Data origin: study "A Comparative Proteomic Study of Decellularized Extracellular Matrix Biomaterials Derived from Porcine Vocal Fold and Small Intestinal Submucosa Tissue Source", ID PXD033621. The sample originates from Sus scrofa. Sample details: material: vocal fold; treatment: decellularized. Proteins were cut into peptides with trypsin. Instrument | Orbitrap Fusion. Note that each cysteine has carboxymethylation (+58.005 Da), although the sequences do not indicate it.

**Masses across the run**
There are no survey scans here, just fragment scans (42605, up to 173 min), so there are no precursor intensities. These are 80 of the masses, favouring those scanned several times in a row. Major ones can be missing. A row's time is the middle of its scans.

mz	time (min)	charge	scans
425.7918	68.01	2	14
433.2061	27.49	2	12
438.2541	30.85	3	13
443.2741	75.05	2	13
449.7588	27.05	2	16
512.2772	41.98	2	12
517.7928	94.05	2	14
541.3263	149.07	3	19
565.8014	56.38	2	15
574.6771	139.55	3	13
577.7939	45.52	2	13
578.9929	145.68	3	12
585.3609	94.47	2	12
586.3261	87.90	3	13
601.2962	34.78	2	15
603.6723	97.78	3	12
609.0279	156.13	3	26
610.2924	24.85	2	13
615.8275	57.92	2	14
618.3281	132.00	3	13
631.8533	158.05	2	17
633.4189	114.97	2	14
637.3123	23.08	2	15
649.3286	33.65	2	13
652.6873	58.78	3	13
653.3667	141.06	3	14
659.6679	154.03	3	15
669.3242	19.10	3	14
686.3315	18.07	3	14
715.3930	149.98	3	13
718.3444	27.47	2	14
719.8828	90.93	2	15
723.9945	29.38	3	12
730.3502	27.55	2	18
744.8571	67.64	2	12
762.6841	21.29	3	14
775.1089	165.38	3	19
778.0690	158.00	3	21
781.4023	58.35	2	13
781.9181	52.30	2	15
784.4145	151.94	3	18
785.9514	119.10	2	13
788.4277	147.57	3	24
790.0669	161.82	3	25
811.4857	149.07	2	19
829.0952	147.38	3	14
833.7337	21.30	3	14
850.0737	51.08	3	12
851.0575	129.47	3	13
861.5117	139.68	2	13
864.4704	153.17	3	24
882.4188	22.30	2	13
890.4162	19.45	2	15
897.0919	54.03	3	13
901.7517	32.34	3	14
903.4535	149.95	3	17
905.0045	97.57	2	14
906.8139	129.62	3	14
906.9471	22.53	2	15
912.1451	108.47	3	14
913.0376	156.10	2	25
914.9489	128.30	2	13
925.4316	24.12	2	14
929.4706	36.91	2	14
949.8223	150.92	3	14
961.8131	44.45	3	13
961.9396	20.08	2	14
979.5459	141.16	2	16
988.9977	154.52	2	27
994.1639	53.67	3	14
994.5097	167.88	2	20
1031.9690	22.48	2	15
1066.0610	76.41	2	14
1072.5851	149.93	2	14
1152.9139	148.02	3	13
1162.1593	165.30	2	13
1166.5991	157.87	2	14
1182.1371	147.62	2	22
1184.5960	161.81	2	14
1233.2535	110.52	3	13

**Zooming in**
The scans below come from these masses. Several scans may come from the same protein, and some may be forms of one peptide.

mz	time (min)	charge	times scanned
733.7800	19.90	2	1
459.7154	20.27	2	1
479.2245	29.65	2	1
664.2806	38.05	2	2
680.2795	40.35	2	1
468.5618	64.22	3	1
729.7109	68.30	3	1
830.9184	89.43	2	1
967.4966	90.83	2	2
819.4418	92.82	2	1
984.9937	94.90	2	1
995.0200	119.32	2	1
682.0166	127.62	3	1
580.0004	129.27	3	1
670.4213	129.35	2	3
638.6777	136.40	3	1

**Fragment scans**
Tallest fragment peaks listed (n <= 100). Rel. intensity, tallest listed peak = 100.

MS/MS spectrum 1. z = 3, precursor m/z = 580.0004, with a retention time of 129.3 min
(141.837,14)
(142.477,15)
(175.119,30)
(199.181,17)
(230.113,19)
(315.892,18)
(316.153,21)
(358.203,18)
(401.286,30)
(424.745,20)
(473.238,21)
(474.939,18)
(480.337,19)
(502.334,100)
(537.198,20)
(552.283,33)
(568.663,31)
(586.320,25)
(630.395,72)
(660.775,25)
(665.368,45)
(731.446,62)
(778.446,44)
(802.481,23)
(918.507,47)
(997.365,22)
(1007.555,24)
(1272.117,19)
Annotation: 175.119 is y1, 401.286 is y3, 502.334 is y4, 630.395 is y5, 731.446 is y6, 802.481 is y7, 316.153 is b3, 552.283 is b5, 665.368 is b6, 778.446 is b7, 1007.555 is b10, 918.507 is b9-H2O, 230.113 is int. TQ
First choice: SDIVHILSAATQTLLR
Probability correct: 99%
Alternatives: nothing close
Protein: DOP1 leucine zipper like protein B (DOP1B, A0A8D0QMT8)

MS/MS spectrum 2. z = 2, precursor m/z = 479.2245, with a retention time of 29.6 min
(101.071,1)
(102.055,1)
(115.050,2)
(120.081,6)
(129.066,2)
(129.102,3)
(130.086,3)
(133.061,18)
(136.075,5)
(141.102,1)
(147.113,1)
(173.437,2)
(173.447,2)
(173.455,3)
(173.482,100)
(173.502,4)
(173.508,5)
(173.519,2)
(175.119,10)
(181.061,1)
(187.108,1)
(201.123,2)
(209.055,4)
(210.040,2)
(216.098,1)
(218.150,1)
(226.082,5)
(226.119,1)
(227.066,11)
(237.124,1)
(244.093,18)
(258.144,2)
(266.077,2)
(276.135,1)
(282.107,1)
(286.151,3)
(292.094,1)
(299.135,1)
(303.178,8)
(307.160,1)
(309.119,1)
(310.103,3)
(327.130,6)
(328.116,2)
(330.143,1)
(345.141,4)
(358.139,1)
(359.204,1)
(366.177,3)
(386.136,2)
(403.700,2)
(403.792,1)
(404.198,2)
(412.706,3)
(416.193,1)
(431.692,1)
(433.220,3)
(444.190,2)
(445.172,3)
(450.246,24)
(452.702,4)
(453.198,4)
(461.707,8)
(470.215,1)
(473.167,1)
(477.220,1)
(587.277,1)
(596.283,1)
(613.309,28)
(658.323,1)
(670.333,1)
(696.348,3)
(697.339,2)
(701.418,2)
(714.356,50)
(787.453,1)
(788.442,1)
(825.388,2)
Annotation: 175.119 is y1, 303.178 is y2, 450.246 is y3, 613.309 is y4, 307.160 is y4++, 714.356 is y5, 244.093 is b2, 345.141 is b3, 286.151 is y2-NH3, 433.220 is y3-NH3, 596.283 is y4-NH3, 696.348 is y5-H2O, 825.388 is y6-NH3, 412.706 is y6-H2O++, 226.082 is b2-H2O, 227.066 is b2-NH3, 327.130 is b3-H2O, 328.116 is b3-NH3, 216.098 is a2, 470.215 is precursor-H2O++, 276.135 is int. FQ, 101.071 is immonium Q, 120.081 is immonium F, 136.075 is immonium Y
First choice: DQTYFQR
Probability correct: 99%
Alternatives: nothing close
Protein: Transmembrane protein 254 (TMEM254, A0A8D1MTP4)

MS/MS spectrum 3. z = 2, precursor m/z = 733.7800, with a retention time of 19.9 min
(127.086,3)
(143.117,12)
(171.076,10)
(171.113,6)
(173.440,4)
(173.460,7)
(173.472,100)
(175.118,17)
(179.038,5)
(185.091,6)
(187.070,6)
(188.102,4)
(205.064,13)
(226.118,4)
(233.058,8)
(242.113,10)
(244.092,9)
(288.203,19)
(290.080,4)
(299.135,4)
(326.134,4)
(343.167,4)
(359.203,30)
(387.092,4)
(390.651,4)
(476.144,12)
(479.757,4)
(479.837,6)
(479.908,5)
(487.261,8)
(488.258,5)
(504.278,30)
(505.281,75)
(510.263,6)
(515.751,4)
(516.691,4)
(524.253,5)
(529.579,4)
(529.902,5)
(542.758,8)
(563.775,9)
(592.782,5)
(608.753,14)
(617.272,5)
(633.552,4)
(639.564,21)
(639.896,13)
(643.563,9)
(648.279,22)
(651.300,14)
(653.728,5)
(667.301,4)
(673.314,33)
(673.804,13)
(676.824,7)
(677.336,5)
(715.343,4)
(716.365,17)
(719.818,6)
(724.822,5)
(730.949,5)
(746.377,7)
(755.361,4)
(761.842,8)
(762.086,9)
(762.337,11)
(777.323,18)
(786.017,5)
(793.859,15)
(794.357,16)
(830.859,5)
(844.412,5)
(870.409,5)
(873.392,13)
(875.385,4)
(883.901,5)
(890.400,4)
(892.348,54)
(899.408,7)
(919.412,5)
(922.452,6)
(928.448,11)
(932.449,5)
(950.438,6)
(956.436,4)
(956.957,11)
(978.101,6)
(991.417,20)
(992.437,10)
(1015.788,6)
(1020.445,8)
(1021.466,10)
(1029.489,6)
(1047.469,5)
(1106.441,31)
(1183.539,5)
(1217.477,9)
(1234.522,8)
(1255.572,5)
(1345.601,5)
Annotation: 175.118 is y1, 359.203 is y3, 487.261 is y4, 648.279 is y5, 777.323 is y6, 892.348 is y7, 991.417 is y8, 1106.441 is y9, 233.058 is b2, 476.144 is b4, 1217.477 is y10-NH3, 608.753 is y10-H2O++, 205.064 is a2
First choice: ACQDVDECQPSR
Probability correct: 99%
Alternatives: nothing close
Protein: Nidogen-1 (NID1, F1RGY5)

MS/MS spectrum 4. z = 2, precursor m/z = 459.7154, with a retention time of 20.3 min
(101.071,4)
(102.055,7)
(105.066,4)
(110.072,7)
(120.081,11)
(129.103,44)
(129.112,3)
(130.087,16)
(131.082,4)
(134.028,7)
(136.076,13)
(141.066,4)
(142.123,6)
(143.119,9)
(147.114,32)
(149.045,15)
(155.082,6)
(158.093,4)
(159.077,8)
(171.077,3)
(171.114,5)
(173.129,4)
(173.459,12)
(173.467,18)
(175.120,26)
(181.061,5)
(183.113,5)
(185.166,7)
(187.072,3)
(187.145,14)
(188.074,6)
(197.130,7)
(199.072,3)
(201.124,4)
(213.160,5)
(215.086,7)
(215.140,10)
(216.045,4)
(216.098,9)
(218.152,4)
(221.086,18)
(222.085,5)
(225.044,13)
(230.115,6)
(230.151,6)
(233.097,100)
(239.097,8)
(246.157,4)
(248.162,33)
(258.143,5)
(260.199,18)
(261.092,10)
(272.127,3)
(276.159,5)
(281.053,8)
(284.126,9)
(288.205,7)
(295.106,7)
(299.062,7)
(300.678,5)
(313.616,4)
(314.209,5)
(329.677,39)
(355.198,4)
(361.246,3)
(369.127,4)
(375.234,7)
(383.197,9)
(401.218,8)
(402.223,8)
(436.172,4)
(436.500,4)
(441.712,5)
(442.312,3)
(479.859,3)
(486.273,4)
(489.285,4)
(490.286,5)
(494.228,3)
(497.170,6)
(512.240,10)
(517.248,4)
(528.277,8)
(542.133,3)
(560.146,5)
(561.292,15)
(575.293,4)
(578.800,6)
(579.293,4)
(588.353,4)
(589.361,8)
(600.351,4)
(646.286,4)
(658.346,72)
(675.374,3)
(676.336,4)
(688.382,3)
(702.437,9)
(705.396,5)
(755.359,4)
Annotation: 147.114 is y1, 276.159 is y2, 561.292 is y5, 658.346 is y6, 329.677 is y6++, 261.092 is b2, 129.103 is y1-H2O, 130.087 is y1-NH3, 258.143 is y2-H2O, 134.028 is a1, 233.097 is a2, 284.126 is int. PGE, 383.197 is int. VPGE, 512.240 is int. PGEVE, 102.055 is immonium E
First choice: CVPGEVEK
Probability correct: 85%
Alternatives: none of these - 15%
Protein: Nidogen-1 (NID1, F1RGY5)

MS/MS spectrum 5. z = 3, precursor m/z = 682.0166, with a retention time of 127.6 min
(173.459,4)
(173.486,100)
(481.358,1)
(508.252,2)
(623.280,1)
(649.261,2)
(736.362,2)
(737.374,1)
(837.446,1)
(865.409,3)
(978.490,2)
Annotation: 508.252 is y4, 623.280 is y5, 736.362 is y6, 865.409 is y7, 978.490 is y8, 837.446 is b8
First choice: DSLIHSLATQLELDGFER
Probability correct: 90%
Alternatives: nothing close
Protein: RAD50 double strand break repair protein (RAD50, A0A287BNG5)

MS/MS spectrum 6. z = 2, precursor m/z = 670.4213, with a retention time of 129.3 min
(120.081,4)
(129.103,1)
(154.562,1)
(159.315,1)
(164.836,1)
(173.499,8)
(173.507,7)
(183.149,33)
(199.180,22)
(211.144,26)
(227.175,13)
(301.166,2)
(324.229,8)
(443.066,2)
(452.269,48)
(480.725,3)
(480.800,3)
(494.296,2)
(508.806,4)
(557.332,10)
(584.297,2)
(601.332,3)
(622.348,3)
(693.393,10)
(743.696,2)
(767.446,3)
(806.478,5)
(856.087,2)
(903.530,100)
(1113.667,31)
Annotation: 494.296 is y4, 693.393 is y6, 806.478 is y7, 903.530 is y8, 452.269 is y8++, 508.806 is y9++, 1113.667 is y10, 557.332 is y10++, 227.175 is b2, 324.229 is b3, 129.103 is y1-H2O, 199.180 is a2, 183.149 is int. LP-CO, 211.144 is int. LP, 120.081 is immonium F
First choice: ILPLPLAQFLSK
Probability correct: 99%
Alternatives: nothing close
Protein: All-trans-retinol 13,14-reductase (RETSAT, A0A8D1LV44)

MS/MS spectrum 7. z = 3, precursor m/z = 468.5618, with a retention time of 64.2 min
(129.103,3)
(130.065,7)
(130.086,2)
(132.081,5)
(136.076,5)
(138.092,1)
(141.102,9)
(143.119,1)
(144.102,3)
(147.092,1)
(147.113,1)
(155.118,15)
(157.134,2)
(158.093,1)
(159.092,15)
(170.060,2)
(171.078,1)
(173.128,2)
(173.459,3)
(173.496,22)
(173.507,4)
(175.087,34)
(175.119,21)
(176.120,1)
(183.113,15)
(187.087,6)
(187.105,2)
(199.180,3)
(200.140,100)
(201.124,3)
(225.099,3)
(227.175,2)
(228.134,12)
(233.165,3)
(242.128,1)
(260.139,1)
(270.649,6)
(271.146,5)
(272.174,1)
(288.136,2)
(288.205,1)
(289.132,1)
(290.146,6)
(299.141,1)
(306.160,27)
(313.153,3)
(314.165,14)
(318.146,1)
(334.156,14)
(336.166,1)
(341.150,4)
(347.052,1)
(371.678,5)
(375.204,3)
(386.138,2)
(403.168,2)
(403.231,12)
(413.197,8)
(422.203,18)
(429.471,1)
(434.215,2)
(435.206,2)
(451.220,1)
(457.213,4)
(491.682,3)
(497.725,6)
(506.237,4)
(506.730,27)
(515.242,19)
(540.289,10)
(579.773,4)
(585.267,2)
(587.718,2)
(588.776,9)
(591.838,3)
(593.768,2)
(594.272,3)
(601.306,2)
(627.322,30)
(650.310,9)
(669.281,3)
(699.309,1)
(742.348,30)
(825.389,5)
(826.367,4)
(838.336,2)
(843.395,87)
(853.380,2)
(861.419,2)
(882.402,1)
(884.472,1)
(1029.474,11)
Annotation: 175.119 is y1, 290.146 is y2, 403.231 is y3, 540.289 is y4, 270.649 is y4++, 627.322 is y5, 314.165 is y5++, 742.348 is y6, 371.678 is y6++, 843.395 is y7, 422.203 is y7++, 1029.474 is y8, 515.242 is y8++, 588.776 is y9++, 228.134 is b2, 375.204 is b3, 158.093 is y1-NH3, 825.389 is y7-H2O, 826.367 is y7-NH3, 413.197 is y7-H2O++, 506.237 is y8-H2O++, 506.730 is y8-NH3++, 579.773 is y9-H2O++, 200.140 is a2, 225.099 is int. SH, 260.139 is int. WT-CO, 288.136 is int. WT, 306.160 is int. FW-CO, 334.156 is int. FW, 435.206 is int. FWT, 159.092 is immonium W, 176.120 is y1 iso1
First choice: NIFWTDSHLDR
Probability correct: 99%
Alternatives: nothing close
Protein: Nidogen-1 (NID1, F1RGY5)

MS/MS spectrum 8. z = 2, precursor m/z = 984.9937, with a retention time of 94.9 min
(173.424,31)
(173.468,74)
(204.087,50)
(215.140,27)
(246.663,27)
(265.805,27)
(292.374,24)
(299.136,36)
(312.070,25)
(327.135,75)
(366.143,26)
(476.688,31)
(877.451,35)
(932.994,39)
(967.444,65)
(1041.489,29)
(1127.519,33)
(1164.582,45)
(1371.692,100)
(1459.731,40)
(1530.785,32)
Annotation: 1371.692 is y13, 327.135 is b2, 299.136 is a2
First choice: YYIASPSVLDITAEDPSK
Probability correct: 35%
Alternatives: none of these - 65%
Protein: Histone acetyltransferase type B catalytic subunit (A0A8D1PDN7), if the peptide is right

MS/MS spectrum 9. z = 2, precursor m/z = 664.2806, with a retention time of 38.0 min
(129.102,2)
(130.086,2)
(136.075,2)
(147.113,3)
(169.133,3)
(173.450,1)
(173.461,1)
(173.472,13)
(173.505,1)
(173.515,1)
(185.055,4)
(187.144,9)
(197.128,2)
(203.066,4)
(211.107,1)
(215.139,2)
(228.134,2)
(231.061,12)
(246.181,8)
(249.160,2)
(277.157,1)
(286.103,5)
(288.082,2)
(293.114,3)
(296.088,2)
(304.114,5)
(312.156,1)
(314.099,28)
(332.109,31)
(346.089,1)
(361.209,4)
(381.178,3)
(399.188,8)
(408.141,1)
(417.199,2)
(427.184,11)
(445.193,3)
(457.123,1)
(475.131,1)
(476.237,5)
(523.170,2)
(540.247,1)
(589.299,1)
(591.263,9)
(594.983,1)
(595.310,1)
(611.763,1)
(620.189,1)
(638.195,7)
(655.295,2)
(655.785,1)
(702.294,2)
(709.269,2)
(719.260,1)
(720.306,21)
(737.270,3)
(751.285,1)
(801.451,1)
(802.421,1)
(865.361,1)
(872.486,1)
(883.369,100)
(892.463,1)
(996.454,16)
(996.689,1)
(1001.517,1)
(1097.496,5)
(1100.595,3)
Annotation: 147.113 is y1, 246.181 is y2, 361.209 is y3, 476.237 is y4, 591.263 is y5, 720.306 is y6, 883.369 is y7, 996.454 is y8, 1097.496 is y9, 231.061 is b2, 332.109 is b3, 445.193 is b4, 129.102 is y1-H2O, 130.086 is y1-NH3, 702.294 is y6-H2O, 865.361 is y7-H2O, 540.247 is y9-H2O++, 314.099 is b3-H2O, 427.184 is b4-H2O, 203.066 is a2, 304.114 is a3, 417.199 is a4, 187.144 is int. TI-CO, 197.128 is int. TI-H2O, 215.139 is int. TI, 249.160 is int. IY-CO, 277.157 is int. IY, 293.114 is int. YE, 346.089 is int. DDD, 408.141 is int. YED, 475.131 is int. EDDD, 523.170 is int. YEDD, 136.075 is immonium Y
First choice: DDTIYEDDDVK
Probability correct: 99%
Alternatives: nothing close
Protein: Cytochrome b-c1 complex subunit 7 (UQCRB, A0A4X1U2M7)

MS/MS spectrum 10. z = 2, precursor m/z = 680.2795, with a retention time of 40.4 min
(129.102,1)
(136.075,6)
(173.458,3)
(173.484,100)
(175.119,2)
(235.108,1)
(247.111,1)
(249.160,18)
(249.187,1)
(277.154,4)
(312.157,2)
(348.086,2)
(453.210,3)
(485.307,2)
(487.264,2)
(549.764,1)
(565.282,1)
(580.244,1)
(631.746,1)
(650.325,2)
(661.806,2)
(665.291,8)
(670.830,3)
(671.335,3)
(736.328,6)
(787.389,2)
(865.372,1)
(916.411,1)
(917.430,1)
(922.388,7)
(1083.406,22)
Annotation: 175.119 is y1, 453.210 is y3, 665.291 is y5, 736.328 is y6, 865.372 is y7, 922.388 is y8, 1083.406 is y9, 277.154 is b2, 249.160 is a2, 348.086 is int. CGE, 136.075 is immonium Y
First choice: YICGEAPDYDR
Probability correct: 99%
Alternatives: nothing close
Protein: Glutathione S-transferase (GSTM3, A0A8D1SUV4)

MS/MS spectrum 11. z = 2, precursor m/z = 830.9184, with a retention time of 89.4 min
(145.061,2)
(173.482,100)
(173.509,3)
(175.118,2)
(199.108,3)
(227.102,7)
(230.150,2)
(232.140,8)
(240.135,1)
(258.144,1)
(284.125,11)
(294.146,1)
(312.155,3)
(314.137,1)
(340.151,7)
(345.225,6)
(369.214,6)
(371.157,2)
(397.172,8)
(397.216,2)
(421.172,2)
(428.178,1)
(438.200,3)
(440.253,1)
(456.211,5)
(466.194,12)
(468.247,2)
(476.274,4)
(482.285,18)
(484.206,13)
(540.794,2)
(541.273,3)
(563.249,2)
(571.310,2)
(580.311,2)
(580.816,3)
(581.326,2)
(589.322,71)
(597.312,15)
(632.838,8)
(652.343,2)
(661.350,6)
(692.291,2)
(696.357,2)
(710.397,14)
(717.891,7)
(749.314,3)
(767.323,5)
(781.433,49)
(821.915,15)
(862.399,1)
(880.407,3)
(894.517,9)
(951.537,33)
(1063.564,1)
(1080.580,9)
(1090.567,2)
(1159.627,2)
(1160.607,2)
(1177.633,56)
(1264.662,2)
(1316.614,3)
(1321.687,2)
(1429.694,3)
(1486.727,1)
Annotation: 175.118 is y1, 232.140 is y2, 345.225 is y3, 482.285 is y4, 597.312 is y5, 710.397 is y6, 781.433 is y7, 894.517 is y8, 951.537 is y9, 476.274 is y9++, 1080.580 is y10, 540.794 is y10++, 1177.633 is y11, 589.322 is y11++, 1264.662 is y12, 632.838 is y12++, 1321.687 is y13, 661.350 is y13++, 717.891 is y14++, 340.151 is b3, 397.172 is b4, 484.206 is b5, 767.323 is b8, 880.407 is b9, 1316.614 is b13, 1429.694 is b14, 1486.727 is b15, 1063.564 is y10-NH3, 1159.627 is y11-H2O, 1160.607 is y11-NH3, 580.311 is y11-H2O++, 652.343 is y13-H2O++, 466.194 is b5-H2O, 563.249 is b6-H2O, 692.291 is b7-H2O, 749.314 is b8-H2O, 862.399 is b9-H2O, 312.155 is a3, 456.211 is a5, 821.915 is precursor-H2O++, 145.061 is int. GS, 199.108 is int. PE-CO, 227.102 is int. PE, 240.135 is int. LGS-H2O, 258.144 is int. LGS, 284.125 is int. PEG, 314.137 is int. SPE, 371.157 is int. GSPE, 468.247 is int. PEGIA, 581.326 is int. PEGIAL, 580.816 is y11-H2O++ iso1
First choice: [-17.0265]-QDLGSPEGIALDHLGR
Probability correct: 99%
Alternatives: nothing close
Protein: Nidogen-1 (NID1, F1RGY5)

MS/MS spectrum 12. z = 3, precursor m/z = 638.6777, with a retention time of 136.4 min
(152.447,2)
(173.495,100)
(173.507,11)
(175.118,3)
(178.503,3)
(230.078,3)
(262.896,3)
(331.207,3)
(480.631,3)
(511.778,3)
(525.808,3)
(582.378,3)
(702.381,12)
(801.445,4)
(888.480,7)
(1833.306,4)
Annotation: 175.118 is y1, 331.207 is y3, 702.381 is y6, 801.445 is y7, 888.480 is y8, 230.078 is b2
First choice: DNLELVLTQSVEELGVR
Probability correct: 90%
Alternatives: nothing close
Protein: Large ribosomal subunit protein bL9m (MRPL9, A0A8D1GSG7)

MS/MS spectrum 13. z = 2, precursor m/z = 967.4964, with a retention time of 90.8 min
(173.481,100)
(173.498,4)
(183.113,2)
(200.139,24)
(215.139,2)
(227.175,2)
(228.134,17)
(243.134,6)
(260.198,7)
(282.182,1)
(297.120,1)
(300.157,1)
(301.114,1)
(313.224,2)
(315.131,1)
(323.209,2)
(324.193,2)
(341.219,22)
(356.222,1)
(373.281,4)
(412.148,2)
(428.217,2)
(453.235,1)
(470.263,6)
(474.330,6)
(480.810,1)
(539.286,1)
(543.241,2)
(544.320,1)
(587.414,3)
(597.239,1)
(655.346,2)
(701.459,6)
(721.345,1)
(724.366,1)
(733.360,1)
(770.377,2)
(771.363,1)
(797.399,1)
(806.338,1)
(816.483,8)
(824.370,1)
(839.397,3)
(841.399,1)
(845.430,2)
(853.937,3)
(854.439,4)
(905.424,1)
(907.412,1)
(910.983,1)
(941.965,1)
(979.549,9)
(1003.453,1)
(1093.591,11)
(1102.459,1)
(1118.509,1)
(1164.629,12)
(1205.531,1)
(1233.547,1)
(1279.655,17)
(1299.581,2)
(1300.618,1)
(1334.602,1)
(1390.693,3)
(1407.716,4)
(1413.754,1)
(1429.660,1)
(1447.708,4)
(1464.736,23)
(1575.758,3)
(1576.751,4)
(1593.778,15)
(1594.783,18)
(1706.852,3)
Annotation: -
First choice: unassigned

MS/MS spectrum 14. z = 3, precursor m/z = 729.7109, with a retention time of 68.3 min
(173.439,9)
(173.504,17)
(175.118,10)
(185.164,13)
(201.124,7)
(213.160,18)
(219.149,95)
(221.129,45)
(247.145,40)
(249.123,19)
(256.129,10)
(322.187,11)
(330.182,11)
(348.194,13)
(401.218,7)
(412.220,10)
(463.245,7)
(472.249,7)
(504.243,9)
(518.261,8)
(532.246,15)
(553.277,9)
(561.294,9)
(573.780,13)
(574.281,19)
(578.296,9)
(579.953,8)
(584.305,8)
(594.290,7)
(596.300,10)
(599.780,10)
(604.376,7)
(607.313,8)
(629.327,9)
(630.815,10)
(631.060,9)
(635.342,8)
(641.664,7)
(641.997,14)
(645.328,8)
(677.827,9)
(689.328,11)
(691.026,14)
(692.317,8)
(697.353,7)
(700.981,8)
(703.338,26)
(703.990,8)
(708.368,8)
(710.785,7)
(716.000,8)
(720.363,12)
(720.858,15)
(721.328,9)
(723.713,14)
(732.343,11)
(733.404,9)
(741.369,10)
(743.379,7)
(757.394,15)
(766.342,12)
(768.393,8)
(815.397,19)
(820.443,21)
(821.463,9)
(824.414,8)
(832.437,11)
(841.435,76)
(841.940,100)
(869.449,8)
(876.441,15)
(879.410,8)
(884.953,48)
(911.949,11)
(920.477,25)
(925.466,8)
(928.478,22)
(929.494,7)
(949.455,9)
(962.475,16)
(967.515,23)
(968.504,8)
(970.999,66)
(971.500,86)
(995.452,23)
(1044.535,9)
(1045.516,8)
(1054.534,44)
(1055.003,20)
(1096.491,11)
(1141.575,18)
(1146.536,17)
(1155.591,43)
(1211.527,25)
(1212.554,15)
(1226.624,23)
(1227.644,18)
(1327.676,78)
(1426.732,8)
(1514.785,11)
Annotation: 604.376 is y5, 733.404 is y6, 820.443 is y7, 967.515 is y8, 1054.534 is y9, 1155.591 is y10, 578.296 is y10++, 1226.624 is y11, 1327.676 is y12, 1426.732 is y13, 757.394 is y14++, 841.435 is y16++, 884.953 is y17++, 920.477 is y18++, 970.999 is y19++, 1044.535 is y20++, 247.145 is b2, 348.194 is b3, 832.437 is y16-H2O++, 876.441 is y17-NH3++, 911.949 is y18-NH3++, 962.475 is y19-NH3++, 330.182 is b3-H2O, 401.218 is b4-H2O, 743.379 is b8-H2O, 219.149 is a2, 723.713 is precursor-H2O+++, 201.124 is int. VT, 221.129 is int. FT-CO, 249.123 is int. FT, 256.129 is int. ASP, 841.940 is y16++ iso1, 971.500 is y19++ iso1
First choice: VFTASPASVTATSFSEDTLKK
Probability correct: 99%
Alternatives: nothing close
Protein: Collagen alpha-1(XVII) chain (COL17A1, A0A8D1XJB9)

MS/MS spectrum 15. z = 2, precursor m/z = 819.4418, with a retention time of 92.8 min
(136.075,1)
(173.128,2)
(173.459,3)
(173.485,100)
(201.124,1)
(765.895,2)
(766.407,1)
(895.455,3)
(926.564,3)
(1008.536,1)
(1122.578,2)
Annotation: 766.407 is y7, 895.455 is y8, 1008.536 is y9, 1122.578 is y10, 201.124 is b2, 173.128 is a2
First choice: SITTLNIESNFITGK
Probability correct: 90%
Alternatives: nothing close
Protein: Leiomodin-3 (A0A4X1VCX9)

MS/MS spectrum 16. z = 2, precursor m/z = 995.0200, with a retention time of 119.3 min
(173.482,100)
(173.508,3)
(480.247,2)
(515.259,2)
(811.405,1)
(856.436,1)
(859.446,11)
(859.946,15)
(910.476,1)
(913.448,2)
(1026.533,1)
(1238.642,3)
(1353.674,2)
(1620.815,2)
Annotation: 1238.642 is y10, 1353.674 is y11, 1620.815 is y14, 859.446 is y15++, 859.946 is y15++ iso1
First choice: VATPPAVDPTEFFVLTER
Probability correct: 60%
Alternatives: none of these - 40%
Protein: Small ribosomal subunit protein mS26 (MRPS26, F1S8A5), if the peptide is right

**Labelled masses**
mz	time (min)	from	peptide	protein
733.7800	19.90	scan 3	ACQDVDECQPSR	NID1
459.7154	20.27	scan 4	CVPGEVEK	NID1
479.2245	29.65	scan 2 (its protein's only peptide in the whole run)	DQTYFQR	TMEM254 (rests on one peptide)
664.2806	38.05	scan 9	DDTIYEDDDVK	UQCRB
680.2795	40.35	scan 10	YICGEAPDYDR	GSTM3
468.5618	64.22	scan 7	NIFWTDSHLDR	NID1
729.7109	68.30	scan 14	VFTASPASVTATSFSEDTLKK	COL17A1
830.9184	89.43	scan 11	[-17.0265]-QDLGSPEGIALDHLGR	NID1
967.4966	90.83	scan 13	unlabelled	-
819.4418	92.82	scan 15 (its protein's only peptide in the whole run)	SITTLNIESNFITGK	Leiomodin-3 (A0A4X1VCX9) (rests on one peptide)
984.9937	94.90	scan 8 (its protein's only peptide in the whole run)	YYIASPSVLDITAEDPSK (only a guess)	Histone acetyltransferase type B catalytic subunit (A0A8D1PDN7), if the peptide is right (rests on one peptide)
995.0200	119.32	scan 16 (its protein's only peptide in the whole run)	VATPPAVDPTEFFVLTER (uncertain)	MRPS26, if the peptide is right (rests on one peptide)
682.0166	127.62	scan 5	DSLIHSLATQLELDGFER	RAD50
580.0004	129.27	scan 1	SDIVHILSAATQTLLR	DOP1B
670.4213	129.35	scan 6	ILPLPLAQFLSK	RETSAT
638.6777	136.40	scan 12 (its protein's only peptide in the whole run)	DNLELVLTQSVEELGVR	MRPL9 (rests on one peptide)

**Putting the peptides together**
- Scans 3, 4, 7 and 11: 4 peptides of Nidogen-1 (NID1, F1RGY5). These scans cover residues 796-807, 836-843 and 1012-1038 of its 1309 residues.